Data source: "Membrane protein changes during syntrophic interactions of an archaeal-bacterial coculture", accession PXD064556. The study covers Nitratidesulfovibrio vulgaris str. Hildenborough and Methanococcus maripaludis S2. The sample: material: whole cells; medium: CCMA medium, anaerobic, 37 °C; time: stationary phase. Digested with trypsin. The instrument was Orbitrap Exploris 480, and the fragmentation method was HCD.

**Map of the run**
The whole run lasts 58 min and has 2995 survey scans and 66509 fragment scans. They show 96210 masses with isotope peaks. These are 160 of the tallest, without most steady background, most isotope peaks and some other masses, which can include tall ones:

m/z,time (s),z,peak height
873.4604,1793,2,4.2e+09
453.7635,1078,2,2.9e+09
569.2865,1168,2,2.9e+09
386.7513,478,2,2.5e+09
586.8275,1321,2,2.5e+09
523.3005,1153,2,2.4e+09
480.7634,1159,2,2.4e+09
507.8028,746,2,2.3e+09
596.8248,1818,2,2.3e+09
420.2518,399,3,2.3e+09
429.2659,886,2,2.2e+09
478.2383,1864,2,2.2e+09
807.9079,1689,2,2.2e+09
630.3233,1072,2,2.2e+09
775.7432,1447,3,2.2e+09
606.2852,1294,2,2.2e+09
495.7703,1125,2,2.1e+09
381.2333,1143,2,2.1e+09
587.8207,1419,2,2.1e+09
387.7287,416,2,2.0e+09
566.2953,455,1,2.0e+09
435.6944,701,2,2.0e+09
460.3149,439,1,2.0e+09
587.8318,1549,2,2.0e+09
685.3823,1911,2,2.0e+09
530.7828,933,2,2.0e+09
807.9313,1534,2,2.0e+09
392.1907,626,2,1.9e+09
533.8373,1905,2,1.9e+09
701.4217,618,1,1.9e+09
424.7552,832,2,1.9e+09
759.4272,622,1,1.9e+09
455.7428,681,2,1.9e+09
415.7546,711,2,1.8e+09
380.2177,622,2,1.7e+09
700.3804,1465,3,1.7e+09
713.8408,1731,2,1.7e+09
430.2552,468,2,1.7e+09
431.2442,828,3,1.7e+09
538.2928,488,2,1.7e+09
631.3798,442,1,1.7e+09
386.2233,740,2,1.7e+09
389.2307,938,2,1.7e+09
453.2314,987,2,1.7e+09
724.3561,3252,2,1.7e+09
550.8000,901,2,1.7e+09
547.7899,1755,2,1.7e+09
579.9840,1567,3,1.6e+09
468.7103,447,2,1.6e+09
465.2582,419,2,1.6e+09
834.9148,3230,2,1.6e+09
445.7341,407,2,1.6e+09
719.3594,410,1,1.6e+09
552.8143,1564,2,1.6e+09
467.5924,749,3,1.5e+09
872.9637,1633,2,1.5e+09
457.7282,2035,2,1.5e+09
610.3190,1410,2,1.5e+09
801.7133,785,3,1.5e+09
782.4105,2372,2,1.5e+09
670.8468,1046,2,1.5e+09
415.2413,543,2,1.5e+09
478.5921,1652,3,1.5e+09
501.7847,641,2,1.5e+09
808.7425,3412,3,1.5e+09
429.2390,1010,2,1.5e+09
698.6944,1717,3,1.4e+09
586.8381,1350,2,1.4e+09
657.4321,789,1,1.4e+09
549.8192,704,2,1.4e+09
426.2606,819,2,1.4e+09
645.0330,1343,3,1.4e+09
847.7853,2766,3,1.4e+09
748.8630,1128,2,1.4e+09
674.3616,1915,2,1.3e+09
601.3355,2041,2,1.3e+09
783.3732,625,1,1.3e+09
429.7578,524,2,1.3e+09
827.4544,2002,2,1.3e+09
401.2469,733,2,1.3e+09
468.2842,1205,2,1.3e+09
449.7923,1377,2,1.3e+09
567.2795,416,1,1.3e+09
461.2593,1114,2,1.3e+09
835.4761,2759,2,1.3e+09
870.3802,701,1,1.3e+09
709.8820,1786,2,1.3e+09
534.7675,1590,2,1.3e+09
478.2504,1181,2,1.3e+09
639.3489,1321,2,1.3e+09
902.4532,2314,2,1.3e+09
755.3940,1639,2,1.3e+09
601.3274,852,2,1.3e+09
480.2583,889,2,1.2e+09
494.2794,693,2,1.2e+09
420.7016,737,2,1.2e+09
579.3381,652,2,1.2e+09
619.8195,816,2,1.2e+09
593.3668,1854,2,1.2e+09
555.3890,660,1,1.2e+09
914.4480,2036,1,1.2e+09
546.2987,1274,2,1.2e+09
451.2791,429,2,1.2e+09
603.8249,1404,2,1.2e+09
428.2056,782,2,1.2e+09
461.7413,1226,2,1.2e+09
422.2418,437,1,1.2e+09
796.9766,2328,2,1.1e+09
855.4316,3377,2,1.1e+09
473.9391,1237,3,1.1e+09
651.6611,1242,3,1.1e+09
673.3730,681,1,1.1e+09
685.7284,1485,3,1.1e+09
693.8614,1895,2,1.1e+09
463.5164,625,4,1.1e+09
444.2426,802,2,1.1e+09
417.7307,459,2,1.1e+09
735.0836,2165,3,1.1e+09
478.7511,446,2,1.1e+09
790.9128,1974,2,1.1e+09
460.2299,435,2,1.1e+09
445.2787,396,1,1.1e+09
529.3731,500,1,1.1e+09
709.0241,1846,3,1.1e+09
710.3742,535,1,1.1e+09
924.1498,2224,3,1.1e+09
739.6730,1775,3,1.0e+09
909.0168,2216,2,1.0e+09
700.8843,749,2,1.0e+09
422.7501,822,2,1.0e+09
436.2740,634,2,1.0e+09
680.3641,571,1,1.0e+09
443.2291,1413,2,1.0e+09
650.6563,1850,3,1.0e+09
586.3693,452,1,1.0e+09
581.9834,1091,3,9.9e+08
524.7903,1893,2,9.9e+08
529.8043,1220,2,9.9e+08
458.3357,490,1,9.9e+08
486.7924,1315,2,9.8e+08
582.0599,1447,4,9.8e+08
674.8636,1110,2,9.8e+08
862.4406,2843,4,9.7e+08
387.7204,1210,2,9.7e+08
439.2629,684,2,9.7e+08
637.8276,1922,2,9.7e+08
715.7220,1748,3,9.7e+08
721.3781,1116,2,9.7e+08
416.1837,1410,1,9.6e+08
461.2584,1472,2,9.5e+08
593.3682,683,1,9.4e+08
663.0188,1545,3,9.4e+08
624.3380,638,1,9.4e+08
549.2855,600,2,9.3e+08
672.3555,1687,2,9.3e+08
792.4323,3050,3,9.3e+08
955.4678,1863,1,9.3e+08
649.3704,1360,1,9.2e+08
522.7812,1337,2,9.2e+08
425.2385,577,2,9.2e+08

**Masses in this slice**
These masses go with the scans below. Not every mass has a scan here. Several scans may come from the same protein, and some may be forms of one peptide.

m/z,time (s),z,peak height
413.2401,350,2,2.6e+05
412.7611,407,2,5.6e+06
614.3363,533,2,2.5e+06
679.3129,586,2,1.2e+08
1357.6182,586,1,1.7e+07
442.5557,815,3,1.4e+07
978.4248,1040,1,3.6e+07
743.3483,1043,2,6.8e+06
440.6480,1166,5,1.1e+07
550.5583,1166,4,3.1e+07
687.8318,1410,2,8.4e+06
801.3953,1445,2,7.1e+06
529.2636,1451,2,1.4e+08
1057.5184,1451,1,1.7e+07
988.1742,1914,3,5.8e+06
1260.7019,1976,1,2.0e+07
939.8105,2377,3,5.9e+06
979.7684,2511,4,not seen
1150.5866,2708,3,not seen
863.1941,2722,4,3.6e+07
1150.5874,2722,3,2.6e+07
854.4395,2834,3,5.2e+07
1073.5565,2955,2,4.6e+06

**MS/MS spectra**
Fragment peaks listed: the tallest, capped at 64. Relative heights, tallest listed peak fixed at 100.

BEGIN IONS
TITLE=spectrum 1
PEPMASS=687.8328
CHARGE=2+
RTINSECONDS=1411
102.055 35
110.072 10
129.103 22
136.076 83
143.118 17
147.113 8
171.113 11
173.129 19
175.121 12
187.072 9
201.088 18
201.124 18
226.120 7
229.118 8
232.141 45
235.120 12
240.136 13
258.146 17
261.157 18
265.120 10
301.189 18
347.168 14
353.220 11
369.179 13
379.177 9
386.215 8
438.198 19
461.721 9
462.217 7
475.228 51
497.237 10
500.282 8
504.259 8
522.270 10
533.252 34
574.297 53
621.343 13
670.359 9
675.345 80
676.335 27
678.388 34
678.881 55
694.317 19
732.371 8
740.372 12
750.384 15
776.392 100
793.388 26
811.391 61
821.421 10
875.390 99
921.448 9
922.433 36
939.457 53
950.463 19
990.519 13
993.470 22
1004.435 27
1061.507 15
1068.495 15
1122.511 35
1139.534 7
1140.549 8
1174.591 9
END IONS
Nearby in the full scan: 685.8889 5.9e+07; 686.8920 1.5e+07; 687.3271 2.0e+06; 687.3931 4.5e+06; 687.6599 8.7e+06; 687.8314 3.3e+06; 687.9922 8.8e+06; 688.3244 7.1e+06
Match: GISIEPNMPGM[Oxidation]GR - 98%
Peak annotations: 102.06 [imm(E)]; 143.12 [a(2)]; 171.11 [b(2)]; 175.12 [y(1)]; 232.14 [y(2)]; 240.14 [b(3)-H2O]; 258.15 [b(3)]; 353.22 [b(4)-H2O]; 379.18 [y(3)]; 438.20 [y(8)++]; 533.25 [y(5)]; 811.39 [y(8)-CH4SO]; 875.39 [y(8)]; 921.45 [b(9)-H2O]; 922.43 [b(9)-NH3]; 939.46 [b(9)]; 1004.44 [y(9)]; 1140.55 [y(11)-CH4SO]
Probable second peptide in the scan: GDPHSSIVEAEYTTVQDGR (3+), giving 347.17 [y(3)]; 475.23 [y(4)]; 574.30 [y(5)]; 675.35 [y(6)]; 694.32 [b(7)]; 776.39 [y(7)]; 793.39 [b(8)]; 993.47 [b(10)]; 1068.50 [y(9)]; 1122.51 [b(11)]; 1139.53 [y(10)]

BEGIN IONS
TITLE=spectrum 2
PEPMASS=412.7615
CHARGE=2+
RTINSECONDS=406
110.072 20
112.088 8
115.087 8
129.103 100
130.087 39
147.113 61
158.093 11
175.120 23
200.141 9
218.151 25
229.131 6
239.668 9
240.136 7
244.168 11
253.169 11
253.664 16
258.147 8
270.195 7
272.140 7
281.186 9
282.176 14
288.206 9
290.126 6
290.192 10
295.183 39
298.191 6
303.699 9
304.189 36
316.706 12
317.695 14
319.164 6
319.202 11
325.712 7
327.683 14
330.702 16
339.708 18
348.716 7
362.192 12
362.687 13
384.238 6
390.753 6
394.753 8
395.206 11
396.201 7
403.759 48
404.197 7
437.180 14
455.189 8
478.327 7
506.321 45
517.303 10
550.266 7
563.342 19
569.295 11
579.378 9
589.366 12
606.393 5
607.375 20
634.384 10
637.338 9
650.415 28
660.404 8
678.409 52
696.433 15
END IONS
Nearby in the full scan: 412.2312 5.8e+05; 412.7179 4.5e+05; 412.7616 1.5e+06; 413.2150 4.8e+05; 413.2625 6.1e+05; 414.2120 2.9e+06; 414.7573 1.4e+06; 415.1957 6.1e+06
Match: LRVHTAK - 95%
Peak annotations: 110.07 [imm(H)]; 112.09 [imm(R-NH3)]; 129.10 [y(1)-H2O]; 130.09 [y(1)-NH3]; 147.11 [y(1)]; 200.14 [y(2)-H2O]; 218.15 [y(2)]; 253.17 [b(2)-NH3]; 253.66 [b(4)++]; 270.20 [b(2)]; 295.18 [b(5)-H2O++]; 304.19 [b(5)++]; 319.20 [y(3)]; 330.70 [b(6)-H2O++]; 339.71 [b(6)++]; 403.76 [prec-H2O++]; 478.33 [a(4)]; 506.32 [b(4)]; 579.38 [a(5)]; 589.37 [b(5)-H2O]; 607.38 [b(5)]; 650.42 [a(6)]; 660.40 [b(6)-H2O]; 678.41 [b(6)]

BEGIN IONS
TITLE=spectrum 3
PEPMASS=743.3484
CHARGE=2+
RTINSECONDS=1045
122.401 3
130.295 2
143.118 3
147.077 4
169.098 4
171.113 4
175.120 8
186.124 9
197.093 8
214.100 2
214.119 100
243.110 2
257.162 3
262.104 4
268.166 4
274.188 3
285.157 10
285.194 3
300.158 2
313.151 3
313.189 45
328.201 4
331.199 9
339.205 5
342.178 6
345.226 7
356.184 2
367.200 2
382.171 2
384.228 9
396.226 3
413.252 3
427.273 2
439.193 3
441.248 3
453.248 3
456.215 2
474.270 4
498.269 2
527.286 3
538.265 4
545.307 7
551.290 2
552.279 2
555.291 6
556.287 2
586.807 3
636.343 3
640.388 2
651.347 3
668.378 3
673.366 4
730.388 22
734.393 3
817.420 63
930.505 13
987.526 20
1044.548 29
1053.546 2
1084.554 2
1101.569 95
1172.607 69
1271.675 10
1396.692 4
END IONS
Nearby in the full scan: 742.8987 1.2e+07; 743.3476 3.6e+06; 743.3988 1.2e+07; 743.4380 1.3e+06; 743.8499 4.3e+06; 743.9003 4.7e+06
Match: VDPNTAAANEQLDQ - 60%; else other - 40%
Peak annotations: 147.08 [y(1)]; 197.09 [b(2)-H2O]; 262.10 [y(2)]

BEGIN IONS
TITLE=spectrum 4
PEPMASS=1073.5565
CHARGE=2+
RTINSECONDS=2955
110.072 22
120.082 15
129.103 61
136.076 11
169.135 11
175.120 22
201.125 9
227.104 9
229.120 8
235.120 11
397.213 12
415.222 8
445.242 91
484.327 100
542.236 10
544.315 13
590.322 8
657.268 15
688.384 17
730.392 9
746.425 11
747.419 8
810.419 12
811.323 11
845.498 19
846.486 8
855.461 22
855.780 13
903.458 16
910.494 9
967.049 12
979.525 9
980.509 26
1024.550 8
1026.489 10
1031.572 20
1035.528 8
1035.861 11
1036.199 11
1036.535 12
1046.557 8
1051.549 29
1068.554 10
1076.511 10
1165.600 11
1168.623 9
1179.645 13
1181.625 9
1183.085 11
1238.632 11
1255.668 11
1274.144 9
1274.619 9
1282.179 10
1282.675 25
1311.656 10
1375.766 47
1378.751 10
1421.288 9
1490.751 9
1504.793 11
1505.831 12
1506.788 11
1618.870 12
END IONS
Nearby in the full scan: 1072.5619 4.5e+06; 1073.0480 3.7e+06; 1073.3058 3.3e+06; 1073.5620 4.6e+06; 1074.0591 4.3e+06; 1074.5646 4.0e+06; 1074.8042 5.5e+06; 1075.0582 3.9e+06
Match: LDLPEGANVFNFVWVPGGSK - 60%; else other - 40%
Peak annotations: 120.08 [imm(F)]; 129.10 [y(1)-H2O]; 201.13 [a(2)]; 229.12 [b(2)]; 445.24 [y(5)]; 544.32 [y(6)]; 730.39 [y(7)]

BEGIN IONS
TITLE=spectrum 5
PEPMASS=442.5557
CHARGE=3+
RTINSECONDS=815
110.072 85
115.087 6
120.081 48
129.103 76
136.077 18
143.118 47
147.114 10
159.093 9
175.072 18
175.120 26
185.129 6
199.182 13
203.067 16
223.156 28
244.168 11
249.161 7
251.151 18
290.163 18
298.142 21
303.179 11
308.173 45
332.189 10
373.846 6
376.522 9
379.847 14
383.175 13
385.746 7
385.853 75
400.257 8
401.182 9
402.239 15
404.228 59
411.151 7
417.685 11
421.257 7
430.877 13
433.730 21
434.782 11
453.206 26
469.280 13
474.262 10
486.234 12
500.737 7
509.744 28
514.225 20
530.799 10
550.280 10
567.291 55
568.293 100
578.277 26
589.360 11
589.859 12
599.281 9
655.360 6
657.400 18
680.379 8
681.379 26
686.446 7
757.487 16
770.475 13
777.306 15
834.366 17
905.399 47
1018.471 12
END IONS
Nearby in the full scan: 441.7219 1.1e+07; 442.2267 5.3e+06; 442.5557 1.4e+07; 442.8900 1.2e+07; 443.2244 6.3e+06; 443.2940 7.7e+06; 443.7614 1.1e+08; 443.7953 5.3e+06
Match: no peptide assigned

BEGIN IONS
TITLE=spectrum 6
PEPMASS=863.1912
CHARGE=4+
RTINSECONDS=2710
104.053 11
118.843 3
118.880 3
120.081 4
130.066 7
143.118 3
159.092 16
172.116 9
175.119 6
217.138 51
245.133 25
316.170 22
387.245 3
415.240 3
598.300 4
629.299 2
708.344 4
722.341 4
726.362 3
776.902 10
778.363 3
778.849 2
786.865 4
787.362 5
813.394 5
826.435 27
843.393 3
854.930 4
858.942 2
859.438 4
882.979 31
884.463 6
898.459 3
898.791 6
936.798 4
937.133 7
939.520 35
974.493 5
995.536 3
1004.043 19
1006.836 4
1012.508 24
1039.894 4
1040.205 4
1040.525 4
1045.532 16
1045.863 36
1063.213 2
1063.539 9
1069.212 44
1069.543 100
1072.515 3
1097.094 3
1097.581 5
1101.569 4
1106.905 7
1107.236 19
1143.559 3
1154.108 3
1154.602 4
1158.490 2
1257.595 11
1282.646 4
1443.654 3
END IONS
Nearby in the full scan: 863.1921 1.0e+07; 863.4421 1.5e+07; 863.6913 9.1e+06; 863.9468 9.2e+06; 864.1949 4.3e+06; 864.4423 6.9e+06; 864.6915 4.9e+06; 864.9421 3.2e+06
Match: MLAVNLDRDDNWELLVNRPISTASQFFER - 99%
Peak annotations: 104.05 [imm(M)]; 120.08 [imm(F)]; 159.09 [imm(W)]; 175.12 [y(1)]; 217.14 [a(2)]; 245.13 [b(2)]; 316.17 [b(3)]; 387.25 [a(4)]; 415.24 [b(4)]; 598.30 [y(4)]; 629.30 [b(11)++]; 708.34 [y(5)-H2O]; 722.34 [b(12)++]; 726.36 [y(5)]; 776.90 [y(13)++]; 786.87 [b(13)++]; 787.36 [b(13)++ iso1]; 813.39 [y(6)]; 826.44 [y(14)++]; 858.94 [prec-NH3++++]; 882.98 [y(15)++]; 898.46 [y(22)+++]; 898.79 [y(22)+++ iso1]; 936.80 [y(23)+++]; 937.13 [y(23)+++ iso1]; 939.52 [y(16)++]; 974.49 [y(24)+++]; 995.54 [y(17)-NH3++]; 1004.04 [y(17)++]; 1012.51 [y(25)+++]; 1045.53 [y(26)+++]; 1045.86 [y(26)+++ iso1]; 1069.21 [y(27)+++]; 1069.54 [y(27)+++ iso1]; 1072.52 [y(9)]; 1106.91 [y(28)+++]; 1107.24 [y(28)+++ iso1]; 1143.56 [b(10)]; 1154.11 [y(19)++]; 1154.60 [y(19)++ iso1]; 1257.60 [b(11)]; 1282.65 [y(11)]

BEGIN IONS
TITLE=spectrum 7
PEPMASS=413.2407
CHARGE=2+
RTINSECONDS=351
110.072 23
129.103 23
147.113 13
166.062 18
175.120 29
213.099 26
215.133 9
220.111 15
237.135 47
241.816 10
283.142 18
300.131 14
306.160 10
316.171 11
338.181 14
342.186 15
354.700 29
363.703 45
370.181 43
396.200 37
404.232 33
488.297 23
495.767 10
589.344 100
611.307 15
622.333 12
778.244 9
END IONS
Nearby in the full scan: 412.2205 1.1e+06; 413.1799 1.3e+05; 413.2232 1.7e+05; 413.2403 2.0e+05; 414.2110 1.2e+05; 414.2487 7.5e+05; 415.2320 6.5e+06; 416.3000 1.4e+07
Match: VHTAKGGR - 98%
Peak annotations: 110.07 [imm(H)]; 175.12 [y(1)]; 237.14 [b(2)]; 338.18 [b(3)]; 354.70 [y(7)-H2O++]; 363.70 [y(7)++]; 404.23 [prec-H2O++]; 488.30 [y(5)]; 589.34 [y(6)]

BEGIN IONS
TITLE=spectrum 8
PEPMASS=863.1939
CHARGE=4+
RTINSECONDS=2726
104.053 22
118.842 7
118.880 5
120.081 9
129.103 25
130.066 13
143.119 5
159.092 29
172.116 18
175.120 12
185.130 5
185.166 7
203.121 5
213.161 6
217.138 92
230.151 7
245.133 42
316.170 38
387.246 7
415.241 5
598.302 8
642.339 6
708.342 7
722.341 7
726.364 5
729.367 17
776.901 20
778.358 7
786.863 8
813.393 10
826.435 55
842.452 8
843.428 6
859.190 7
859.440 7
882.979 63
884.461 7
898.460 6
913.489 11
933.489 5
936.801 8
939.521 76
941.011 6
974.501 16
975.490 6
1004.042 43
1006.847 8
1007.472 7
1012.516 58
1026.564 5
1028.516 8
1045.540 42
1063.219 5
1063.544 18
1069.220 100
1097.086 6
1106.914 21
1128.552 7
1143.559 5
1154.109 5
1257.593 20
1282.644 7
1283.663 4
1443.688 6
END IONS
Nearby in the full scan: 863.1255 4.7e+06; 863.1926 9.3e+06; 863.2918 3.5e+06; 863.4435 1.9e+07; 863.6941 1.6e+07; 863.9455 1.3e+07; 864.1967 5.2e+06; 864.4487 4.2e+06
The same precursor as scan 6 and at about the same time. Shared peaks include scan 6's y(19)++, y(22)+++, y(23)+++, y(24)+++, y(25)+++, y(26)+++, y(27)+++ and y(28)+++.
Match: MLAVNLDRDDNWELLVNRPISTASQFFER - 99%
Peak annotations: 104.05 [imm(M)]; 120.08 [imm(F)]; 159.09 [imm(W)]; 175.12 [y(1)]; 185.13 [int. LA]; 185.17 [int. LV-CO]; 213.16 [int. LV]; 217.14 [a(2)]; 245.13 [b(2)]; 316.17 [b(3)]; 387.25 [a(4)]; 415.24 [b(4)]; 598.30 [y(4)]; 708.34 [y(5)-H2O]; 722.34 [b(12)++]; 726.36 [y(5)]; 776.90 [y(13)++]; 778.36 [b(13)-NH3++]; 786.86 [b(13)++]; 813.39 [y(6)]; 826.44 [y(14)++]; 882.98 [y(15)++]; 898.46 [y(22)+++]; 913.49 [b(8)]; 936.80 [y(23)+++]; 939.52 [y(16)++]; 974.50 [y(24)+++]; 1004.04 [y(17)++]; 1012.52 [y(25)+++]; 1028.52 [b(9)]; 1045.54 [y(26)+++]; 1069.22 [y(27)+++]; 1097.09 [y(18)++]; 1106.91 [y(28)+++]; 1143.56 [b(10)]; 1154.11 [y(19)++]; 1257.59 [b(11)]; 1282.64 [y(11)]; 1283.66 [b(22)++]; 1443.69 [b(12)]

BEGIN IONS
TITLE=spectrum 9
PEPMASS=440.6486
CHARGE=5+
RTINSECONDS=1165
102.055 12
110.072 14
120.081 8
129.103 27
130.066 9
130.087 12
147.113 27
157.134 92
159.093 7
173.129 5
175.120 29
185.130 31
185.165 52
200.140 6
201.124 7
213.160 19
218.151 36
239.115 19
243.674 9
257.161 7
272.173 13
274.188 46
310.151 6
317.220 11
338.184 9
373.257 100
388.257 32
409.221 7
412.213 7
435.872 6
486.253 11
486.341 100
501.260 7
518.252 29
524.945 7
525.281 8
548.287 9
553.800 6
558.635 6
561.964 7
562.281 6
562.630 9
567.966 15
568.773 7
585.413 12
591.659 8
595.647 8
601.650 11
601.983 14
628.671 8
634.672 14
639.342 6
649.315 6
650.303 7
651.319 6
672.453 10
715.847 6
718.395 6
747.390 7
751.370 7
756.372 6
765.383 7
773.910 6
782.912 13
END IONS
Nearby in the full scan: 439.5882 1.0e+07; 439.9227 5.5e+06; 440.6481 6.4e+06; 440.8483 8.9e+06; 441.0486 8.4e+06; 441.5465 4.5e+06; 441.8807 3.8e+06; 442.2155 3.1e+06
Match: no reliable match

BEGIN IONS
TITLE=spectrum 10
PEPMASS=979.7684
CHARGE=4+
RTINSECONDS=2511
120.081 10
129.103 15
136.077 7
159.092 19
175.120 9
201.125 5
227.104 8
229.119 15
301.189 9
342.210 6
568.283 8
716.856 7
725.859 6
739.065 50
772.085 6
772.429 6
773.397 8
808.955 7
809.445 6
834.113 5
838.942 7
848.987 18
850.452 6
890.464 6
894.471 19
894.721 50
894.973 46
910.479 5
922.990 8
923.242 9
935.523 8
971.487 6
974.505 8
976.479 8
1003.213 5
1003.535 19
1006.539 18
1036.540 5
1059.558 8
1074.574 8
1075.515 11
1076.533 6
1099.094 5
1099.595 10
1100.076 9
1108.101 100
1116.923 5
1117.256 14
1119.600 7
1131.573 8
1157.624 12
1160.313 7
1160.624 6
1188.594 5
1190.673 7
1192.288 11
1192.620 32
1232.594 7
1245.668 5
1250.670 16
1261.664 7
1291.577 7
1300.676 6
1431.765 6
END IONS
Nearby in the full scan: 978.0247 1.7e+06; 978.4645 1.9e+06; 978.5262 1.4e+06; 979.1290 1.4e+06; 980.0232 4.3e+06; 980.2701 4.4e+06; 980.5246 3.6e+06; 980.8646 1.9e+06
Match: LDLPEGANVFNFVWVPGGSKGDGDKIVTLTDTERLR - 90%
Peak annotations: 120.08 [imm(F)]; 159.09 [imm(W)]; 175.12 [y(1)]; 201.13 [a(2)]; 227.10 [int. PE]; 229.12 [b(2)]; 739.07 [y(21)+++]; 772.09 [y(22)+++]; 808.96 [y(14)++]; 834.11 [y(23)+++]; 890.46 [y(7)]; 894.47 [y(33)++++]; 894.72 [y(33)++++ iso1]; 894.97 [y(16)++]; 1059.56 [y(20)++]; 1099.09 [y(21)-H2O++]; 1099.60 [y(21)-NH3++]; 1108.10 [y(21)++]; 1116.92 [y(31)+++]; 1117.26 [y(31)+++ iso1]; 1157.62 [y(22)++]; 1192.29 [y(33)+++]; 1192.62 [y(33)+++ iso1]; 1250.67 [y(23)++]

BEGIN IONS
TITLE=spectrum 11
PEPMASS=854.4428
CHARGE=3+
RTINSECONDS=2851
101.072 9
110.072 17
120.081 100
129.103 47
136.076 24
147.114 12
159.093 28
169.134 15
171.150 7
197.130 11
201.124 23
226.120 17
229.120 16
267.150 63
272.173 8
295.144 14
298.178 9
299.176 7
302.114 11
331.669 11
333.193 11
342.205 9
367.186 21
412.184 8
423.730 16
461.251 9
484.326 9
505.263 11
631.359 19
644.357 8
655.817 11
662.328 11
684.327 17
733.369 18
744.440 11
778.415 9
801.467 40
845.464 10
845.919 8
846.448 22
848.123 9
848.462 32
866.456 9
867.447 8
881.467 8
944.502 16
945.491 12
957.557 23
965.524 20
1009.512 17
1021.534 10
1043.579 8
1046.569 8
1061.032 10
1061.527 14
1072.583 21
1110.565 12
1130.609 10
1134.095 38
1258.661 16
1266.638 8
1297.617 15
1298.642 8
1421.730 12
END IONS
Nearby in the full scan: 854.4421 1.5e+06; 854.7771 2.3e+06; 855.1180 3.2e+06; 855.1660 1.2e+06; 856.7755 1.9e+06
Match: FFPQGEIHALYWDGVGLGLQWK - 99%
Peak annotations: 101.07 [imm(Q)]; 110.07 [imm(H)]; 120.08 [imm(F)]; 129.10 [y(1)-H2O]; 136.08 [imm(Y)]; 147.11 [y(1)]; 159.09 [imm(W)]; 226.12 [int. PQ]; 267.15 [a(2)]; 295.14 [b(2)]; 302.11 [int. WD]; 333.19 [y(2)]; 412.18 [int. PQGE]; 461.25 [y(3)]; 631.36 [y(5)]; 662.33 [int. PQGEIH]; 744.44 [y(6)]; 801.47 [y(7)]; 957.56 [y(9)]; 1021.53 [y(18)++]; 1072.58 [y(10)]; 1134.10 [y(20)++]; 1258.66 [y(11)]; 1421.73 [y(12)]

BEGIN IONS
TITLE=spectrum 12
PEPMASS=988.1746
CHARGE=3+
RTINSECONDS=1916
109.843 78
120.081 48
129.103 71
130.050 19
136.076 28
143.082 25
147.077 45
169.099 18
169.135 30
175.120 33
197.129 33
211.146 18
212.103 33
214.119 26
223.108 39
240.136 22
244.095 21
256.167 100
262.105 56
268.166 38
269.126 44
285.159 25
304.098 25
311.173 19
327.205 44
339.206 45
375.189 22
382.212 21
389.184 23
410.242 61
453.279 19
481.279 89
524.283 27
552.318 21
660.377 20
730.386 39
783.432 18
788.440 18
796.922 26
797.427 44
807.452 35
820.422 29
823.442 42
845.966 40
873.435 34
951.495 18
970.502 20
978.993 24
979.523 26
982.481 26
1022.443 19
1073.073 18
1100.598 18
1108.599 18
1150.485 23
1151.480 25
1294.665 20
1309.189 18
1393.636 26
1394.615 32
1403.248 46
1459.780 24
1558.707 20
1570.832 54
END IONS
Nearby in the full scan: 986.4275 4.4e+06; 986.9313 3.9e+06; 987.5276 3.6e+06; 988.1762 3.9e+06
Match: KTM[Oxidation]VLAYPLDLSKVDPNTAAANEQLDQ via the M+1 peak - 60%; else KTM[Oxidation]VLAYPLDLSKVDPNTAAAN[Deamidated]EQLDQ - 25%; else other - 15%
A deamidated peptide is hard to tell from a heavier isotope of the unmodified one.
Peak annotations (best match): 130.05 [y(1)-NH3]; 136.08 [imm(Y)]; 147.08 [y(1)]; 214.12 [int. AAA]; 244.10 [y(2)-H2O]; 262.11 [y(2)]; 375.19 [y(3)]; 660.38 [b(6)]; 788.44 [b(14)++]; 823.44 [b(7)]; 845.97 [b(15)++]; 1073.07 [b(20)++]; 1108.60 [b(21)++]; 1459.78 [b(13)-NH3]

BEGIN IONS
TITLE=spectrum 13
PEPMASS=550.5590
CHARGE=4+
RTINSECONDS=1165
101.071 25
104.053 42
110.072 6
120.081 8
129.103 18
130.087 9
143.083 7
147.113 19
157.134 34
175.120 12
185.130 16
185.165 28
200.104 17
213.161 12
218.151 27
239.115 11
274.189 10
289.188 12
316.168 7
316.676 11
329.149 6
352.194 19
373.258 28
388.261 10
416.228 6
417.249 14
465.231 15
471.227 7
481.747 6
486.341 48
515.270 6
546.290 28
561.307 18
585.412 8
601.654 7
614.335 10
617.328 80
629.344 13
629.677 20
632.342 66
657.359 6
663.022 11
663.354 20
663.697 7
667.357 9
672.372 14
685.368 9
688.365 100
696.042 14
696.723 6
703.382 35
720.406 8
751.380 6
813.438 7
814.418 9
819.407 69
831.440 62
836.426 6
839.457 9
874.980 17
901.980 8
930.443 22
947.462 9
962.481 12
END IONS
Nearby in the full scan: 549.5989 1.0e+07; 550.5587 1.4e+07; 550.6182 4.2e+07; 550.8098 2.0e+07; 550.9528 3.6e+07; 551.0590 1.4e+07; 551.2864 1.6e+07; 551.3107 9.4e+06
Match: no confident match

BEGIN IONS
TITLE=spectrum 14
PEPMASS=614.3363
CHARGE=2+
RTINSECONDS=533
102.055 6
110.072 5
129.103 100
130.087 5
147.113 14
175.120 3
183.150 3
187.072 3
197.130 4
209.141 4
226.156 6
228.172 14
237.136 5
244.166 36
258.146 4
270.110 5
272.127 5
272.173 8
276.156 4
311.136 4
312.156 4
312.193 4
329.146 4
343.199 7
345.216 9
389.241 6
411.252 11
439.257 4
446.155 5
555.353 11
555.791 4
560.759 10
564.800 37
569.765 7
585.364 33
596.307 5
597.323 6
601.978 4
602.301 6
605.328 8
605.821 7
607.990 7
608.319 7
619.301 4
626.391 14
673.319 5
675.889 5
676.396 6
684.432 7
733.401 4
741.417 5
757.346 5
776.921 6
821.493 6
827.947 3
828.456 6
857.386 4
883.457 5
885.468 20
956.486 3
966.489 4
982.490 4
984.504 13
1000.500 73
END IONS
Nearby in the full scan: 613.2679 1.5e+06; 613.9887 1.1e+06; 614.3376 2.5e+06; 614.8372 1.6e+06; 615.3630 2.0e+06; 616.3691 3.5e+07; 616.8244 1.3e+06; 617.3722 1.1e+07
Match: none found

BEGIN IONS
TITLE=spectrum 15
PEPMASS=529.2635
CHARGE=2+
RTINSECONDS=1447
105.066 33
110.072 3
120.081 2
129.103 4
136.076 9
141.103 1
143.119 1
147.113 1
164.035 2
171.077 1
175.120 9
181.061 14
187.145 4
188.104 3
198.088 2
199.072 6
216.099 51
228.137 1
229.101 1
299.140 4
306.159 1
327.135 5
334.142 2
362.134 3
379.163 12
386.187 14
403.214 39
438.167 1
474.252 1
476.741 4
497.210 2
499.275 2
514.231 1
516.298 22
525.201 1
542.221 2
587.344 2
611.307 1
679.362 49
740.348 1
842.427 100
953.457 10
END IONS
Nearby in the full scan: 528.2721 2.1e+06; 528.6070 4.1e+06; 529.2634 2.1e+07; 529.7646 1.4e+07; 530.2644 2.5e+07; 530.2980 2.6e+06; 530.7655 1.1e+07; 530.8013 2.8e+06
Match: SQYYIPMR - 99%
Peak annotations: 136.08 [imm(Y)]; 175.12 [y(1)]; 188.10 [a(2)]; 198.09 [b(2)-H2O]; 199.07 [b(2)-NH3]; 216.10 [b(2)]; 229.10 [int. PM]; 299.14 [int. YY-CO]; 306.16 [y(2)]; 327.14 [int. YY]; 362.13 [b(3)-NH3]; 379.16 [b(3)]; 386.19 [y(3)-NH3]; 403.21 [y(3)]; 499.28 [y(4)-NH3]; 516.30 [y(4)]; 525.20 [b(4)-NH3]; 679.36 [y(5)]; 842.43 [y(6)]; 953.46 [y(7)-NH3]

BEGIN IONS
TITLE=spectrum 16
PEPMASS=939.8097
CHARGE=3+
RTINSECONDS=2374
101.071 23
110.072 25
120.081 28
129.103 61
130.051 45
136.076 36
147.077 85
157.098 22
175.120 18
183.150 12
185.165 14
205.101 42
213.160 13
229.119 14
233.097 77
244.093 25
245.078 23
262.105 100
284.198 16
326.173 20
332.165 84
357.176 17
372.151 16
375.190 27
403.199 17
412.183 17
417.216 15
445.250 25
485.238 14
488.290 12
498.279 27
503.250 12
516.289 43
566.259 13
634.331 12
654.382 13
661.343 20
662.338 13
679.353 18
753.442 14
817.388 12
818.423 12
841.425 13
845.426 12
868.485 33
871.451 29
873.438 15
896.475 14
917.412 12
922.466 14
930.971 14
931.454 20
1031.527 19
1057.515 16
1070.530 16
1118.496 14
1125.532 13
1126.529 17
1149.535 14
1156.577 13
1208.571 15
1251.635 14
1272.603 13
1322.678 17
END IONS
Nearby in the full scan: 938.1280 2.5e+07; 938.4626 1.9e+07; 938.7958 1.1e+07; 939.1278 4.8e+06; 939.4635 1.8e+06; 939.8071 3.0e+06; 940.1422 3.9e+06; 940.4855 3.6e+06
Match: TMVLAYPLDLSKVDPNTAAANEQLDQ - 90%
Peak annotations: 101.07 [imm(Q)]; 130.05 [y(1)-NH3]; 136.08 [imm(Y)]; 147.08 [y(1)]; 185.17 [int. VL-CO]; 205.10 [a(2)]; 213.16 [int. VL]; 229.12 [int. LD]; 233.10 [b(2)]; 244.09 [y(2)-H2O]; 245.08 [y(2)-NH3]; 262.11 [y(2)]; 284.20 [int. VLA]; 326.17 [int. PLD]; 332.17 [b(3)]; 357.18 [y(3)-H2O]; 372.15 [int. NEQ]; 375.19 [y(3)]; 445.25 [b(4)]; 485.24 [y(4)-H2O]; 488.29 [a(5)]; 498.28 [b(5)-H2O]; 503.25 [y(4)]; 516.29 [b(5)]; 654.38 [int. PLDLSK]; 661.34 [b(6)-H2O]; 679.35 [b(6)]

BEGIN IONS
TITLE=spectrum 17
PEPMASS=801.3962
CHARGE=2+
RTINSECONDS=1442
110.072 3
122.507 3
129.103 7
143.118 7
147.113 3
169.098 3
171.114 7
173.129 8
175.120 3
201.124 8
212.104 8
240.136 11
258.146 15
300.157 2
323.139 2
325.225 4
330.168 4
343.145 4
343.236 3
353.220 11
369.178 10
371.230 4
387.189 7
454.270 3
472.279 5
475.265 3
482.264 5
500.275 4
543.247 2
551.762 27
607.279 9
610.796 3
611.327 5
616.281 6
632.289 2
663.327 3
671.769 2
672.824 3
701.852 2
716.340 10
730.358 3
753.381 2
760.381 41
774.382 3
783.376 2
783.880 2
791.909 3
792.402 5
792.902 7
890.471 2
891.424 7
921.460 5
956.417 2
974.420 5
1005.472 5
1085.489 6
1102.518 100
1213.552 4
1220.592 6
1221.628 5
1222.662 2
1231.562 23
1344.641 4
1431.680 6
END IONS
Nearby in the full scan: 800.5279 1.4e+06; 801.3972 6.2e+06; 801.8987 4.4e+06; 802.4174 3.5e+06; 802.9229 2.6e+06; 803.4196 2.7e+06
Against scan 1, this peptide measures about 227.13 Da heavier. Shared peaks include that scan's b(2) and b(3). Moved by the same mass, divided by the ion's charge: scan 1's y(5) to 760.38 (y(7) here), y(8) to 1102.52 (y(10) here), y(8)++ to 551.76 (y(10)++ here), y(9) to 1231.56 (y(11) here).
Match: GISIEPNMPGMGRDK - 99%
Peak annotations: 129.10 [y(1)-H2O]; 143.12 [a(2)]; 147.11 [y(1)]; 171.11 [b(2)]; 173.13 [int. IS-CO]; 201.12 [int. IS]; 212.10 [int. PN]; 240.14 [b(3)-H2O]; 258.15 [b(3)]; 330.17 [int. SIE]; 343.15 [int. PNM]; 343.24 [a(4)]; 353.22 [b(4)-H2O]; 371.23 [b(4)]; 472.28 [a(5)]; 475.27 [y(4)]; 482.26 [b(5)-H2O]; 500.28 [b(5)]; 543.25 [y(10)-NH3++]; 551.76 [y(10)++]; 607.28 [y(11)-H2O++]; 616.28 [y(11)++]; 663.33 [y(6)]; 672.82 [y(12)++]; 716.34 [y(13)++]; 760.38 [y(7)]; 891.42 [y(8)]; 921.46 [b(9)-H2O]; 1005.47 [y(9)]; 1085.49 [y(10)-NH3]; 1102.52 [y(10)]; 1213.55 [y(11)-H2O]; 1231.56 [y(11)]; 1344.64 [y(12)]; 1431.68 [y(13)]

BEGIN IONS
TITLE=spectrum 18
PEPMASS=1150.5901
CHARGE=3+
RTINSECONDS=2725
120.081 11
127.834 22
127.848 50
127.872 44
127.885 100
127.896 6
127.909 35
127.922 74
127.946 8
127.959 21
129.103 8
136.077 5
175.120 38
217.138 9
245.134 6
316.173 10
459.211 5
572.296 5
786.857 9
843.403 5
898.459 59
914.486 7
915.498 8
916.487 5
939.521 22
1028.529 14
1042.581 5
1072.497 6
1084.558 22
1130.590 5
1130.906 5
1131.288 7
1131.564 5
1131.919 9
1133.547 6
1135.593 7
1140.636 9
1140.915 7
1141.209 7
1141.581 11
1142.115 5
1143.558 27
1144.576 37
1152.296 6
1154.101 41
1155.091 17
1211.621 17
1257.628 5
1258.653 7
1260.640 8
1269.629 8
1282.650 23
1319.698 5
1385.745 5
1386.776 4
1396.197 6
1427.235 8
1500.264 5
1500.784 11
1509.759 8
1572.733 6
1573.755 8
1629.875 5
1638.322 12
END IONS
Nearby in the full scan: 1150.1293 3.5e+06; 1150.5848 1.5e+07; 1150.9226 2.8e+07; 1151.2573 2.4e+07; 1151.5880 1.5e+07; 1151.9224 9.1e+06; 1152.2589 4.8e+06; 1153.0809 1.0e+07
The same neutral mass as scan 8, at another charge and at about the same time. Shared peaks include that scan's b(3), b(9), b(10), b(13)++, y(1), y(11), y(16)++ and y(19)++.
Match: MLAVNLDRDDNWELLVNRPISTASQFFER - 90%
Peak annotations: 120.08 [imm(F)]; 175.12 [y(1)]; 217.14 [a(2)]; 245.13 [b(2)]; 316.17 [b(3)]; 786.86 [b(13)++]; 843.40 [b(14)++]; 939.52 [y(16)++]; 1028.53 [b(9)]; 1072.50 [y(9)]; 1084.56 [b(18)++]; 1143.56 [b(10)]; 1144.58 [prec-H2O+++]; 1154.10 [y(19)++]; 1211.62 [y(20)++]; 1282.65 [y(11)]; 1396.20 [y(23)-NH3++]; 1500.26 [b(26)++]; 1509.76 [y(25)-NH3++]; 1572.73 [b(13)]; 1638.32 [b(28)++]

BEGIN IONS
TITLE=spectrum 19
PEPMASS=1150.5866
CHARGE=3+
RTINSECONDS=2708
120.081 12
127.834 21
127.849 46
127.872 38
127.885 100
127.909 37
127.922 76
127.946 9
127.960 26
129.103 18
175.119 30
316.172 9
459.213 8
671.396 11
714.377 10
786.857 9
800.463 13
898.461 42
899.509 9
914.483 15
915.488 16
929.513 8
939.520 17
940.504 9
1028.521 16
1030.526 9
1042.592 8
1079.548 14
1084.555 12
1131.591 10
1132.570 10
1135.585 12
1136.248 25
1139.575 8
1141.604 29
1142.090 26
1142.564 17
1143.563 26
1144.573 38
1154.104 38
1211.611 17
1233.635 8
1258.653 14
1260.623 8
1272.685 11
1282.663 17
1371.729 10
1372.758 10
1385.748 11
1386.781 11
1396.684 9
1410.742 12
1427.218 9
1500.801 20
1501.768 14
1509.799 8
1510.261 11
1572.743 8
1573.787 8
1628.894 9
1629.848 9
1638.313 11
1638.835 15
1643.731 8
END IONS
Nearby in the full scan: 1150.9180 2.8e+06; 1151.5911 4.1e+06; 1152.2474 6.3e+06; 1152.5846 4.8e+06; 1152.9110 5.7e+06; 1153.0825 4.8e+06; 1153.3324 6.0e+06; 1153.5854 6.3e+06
Same neutral mass as scan 6, at another charge and at about the same time. Shared peaks include that scan's b(3), b(10), b(13)++, y(1), y(11), y(16)++ and y(19)++.
Match: MLAVNLDRDDNWELLVNRPISTASQFFER - 90%
Peak annotations: 120.08 [imm(F)]; 175.12 [y(1)]; 316.17 [b(3)]; 786.86 [b(13)++]; 939.52 [y(16)++]; 1028.52 [b(9)]; 1084.56 [b(18)++]; 1143.56 [b(10)]; 1144.57 [prec-H2O+++]; 1154.10 [y(19)++]; 1211.61 [y(20)++]; 1260.62 [y(21)-NH3++]; 1282.66 [y(11)]; 1573.79 [b(27)++]; 1638.31 [b(28)++]

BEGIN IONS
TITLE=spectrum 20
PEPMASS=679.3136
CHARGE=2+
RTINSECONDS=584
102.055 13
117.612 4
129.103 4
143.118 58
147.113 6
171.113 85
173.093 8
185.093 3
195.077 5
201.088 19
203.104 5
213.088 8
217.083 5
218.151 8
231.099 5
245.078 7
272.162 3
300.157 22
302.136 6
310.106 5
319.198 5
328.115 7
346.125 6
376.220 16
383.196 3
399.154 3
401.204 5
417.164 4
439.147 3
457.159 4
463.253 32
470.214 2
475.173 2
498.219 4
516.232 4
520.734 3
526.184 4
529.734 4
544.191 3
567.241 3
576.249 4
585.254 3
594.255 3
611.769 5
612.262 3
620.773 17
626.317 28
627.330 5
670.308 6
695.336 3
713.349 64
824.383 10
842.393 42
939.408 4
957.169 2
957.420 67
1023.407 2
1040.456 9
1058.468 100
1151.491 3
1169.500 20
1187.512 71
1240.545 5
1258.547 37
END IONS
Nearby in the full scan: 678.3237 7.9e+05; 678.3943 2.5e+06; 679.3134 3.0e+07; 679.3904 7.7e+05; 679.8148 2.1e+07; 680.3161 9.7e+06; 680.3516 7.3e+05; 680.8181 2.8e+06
Match: VAETDESYSGTAK - 99%
Peak annotations: 102.06 [imm(E)]; 129.10 [y(1)-H2O]; 143.12 [a(2)]; 147.11 [y(1)]; 171.11 [b(2)]; 173.09 [int. TA]; 201.09 [int. AE]; 203.10 [int. ET-CO]; 213.09 [int. ET-H2O]; 217.08 [int. TD]; 218.15 [y(2)]; 231.10 [int. ET]; 245.08 [int. DE]; 272.16 [a(3)]; 300.16 [b(3)]; 302.14 [int. AET]; 319.20 [y(3)]; 328.12 [int. ETD-H2O]; 346.13 [int. ETD]; 376.22 [y(4)]; 383.20 [b(4)-H2O]; 401.20 [b(4)]; 417.16 [int. AETD]; 463.25 [y(5)]; 475.17 [int. ETDE]; 498.22 [b(5)-H2O]; 516.23 [b(5)]; 520.73 [y(10)-H2O++]; 529.73 [y(10)++]; 585.25 [y(11)-H2O++]; 594.26 [y(11)++]; 620.77 [y(12)-H2O++]; 626.32 [y(6)]; 670.31 [prec-H2O++]; 695.34 [y(7)-H2O]; 713.35 [y(7)]; 824.38 [y(8)-H2O]; 842.39 [y(8)]; 939.41 [y(9)-H2O]; 957.42 [y(9)]; 1040.46 [y(10)-H2O]; 1058.47 [y(10)]; 1169.50 [y(11)-H2O]; 1187.51 [y(11)]; 1240.55 [y(12)-H2O]; 1258.55 [y(12)]

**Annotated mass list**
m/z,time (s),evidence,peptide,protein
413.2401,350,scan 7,VHTAKGGR,FG-GAP repeat protein (Q725K4)
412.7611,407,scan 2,LRVHTAK,FG-GAP repeat protein (Q725K4)
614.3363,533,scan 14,unknown,-
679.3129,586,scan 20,VAETDESYSGTAK,FG-GAP repeat protein (Q725K4)
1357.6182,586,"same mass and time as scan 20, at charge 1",VAETDESYSGTAK,FG-GAP repeat protein (Q725K4)
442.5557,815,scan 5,unknown,-
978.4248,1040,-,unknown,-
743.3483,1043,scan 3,VDPNTAAANEQLDQ (uncertain),"FG-GAP repeat protein (Q725K4), if the peptide is right"
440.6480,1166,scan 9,unknown,-
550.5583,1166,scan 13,unknown,-
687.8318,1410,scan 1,GISIEPNMPGM[Oxidation]GR,FG-GAP repeat protein (Q725K4)
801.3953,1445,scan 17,GISIEPNMPGMGRDK,FG-GAP repeat protein (Q725K4)
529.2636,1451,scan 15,SQYYIPMR,FG-GAP repeat protein (Q725K4)
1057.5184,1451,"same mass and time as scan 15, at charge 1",SQYYIPMR,FG-GAP repeat protein (Q725K4)
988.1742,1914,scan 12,KTM[Oxidation]VLAYPLDLSKVDPNTAAANEQLDQ via the M+1 peak (uncertain),FG-GAP repeat protein (Q725K4)
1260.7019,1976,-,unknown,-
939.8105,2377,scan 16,TMVLAYPLDLSKVDPNTAAANEQLDQ,FG-GAP repeat protein (Q725K4)
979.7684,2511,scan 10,LDLPEGANVFNFVWVPGGSKGDGDKIVTLTDTERLR,FG-GAP repeat protein (Q725K4)
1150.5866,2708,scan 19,MLAVNLDRDDNWELLVNRPISTASQFFER,FG-GAP repeat protein (Q725K4)
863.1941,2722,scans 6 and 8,MLAVNLDRDDNWELLVNRPISTASQFFER,FG-GAP repeat protein (Q725K4)
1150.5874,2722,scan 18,MLAVNLDRDDNWELLVNRPISTASQFFER,FG-GAP repeat protein (Q725K4)
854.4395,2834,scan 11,FFPQGEIHALYWDGVGLGLQWK,FG-GAP repeat protein (Q725K4)
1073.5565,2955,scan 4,LDLPEGANVFNFVWVPGGSK (uncertain),"FG-GAP repeat protein (Q725K4), if the peptide is right"

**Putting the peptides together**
- Scans 1, 2, 6, 7, 8, 10, 11, 12, 15, 16, 17, 18, 19 and 20: 11 peptides of FG-GAP repeat protein (DVU_3190, Q725K4, Nitratidesulfovibrio vulgaris). These scans cover residues 352-423, 428-464, 467-488 and 529-555 of its 555 residues. Scans 3 and 4 may belong here too.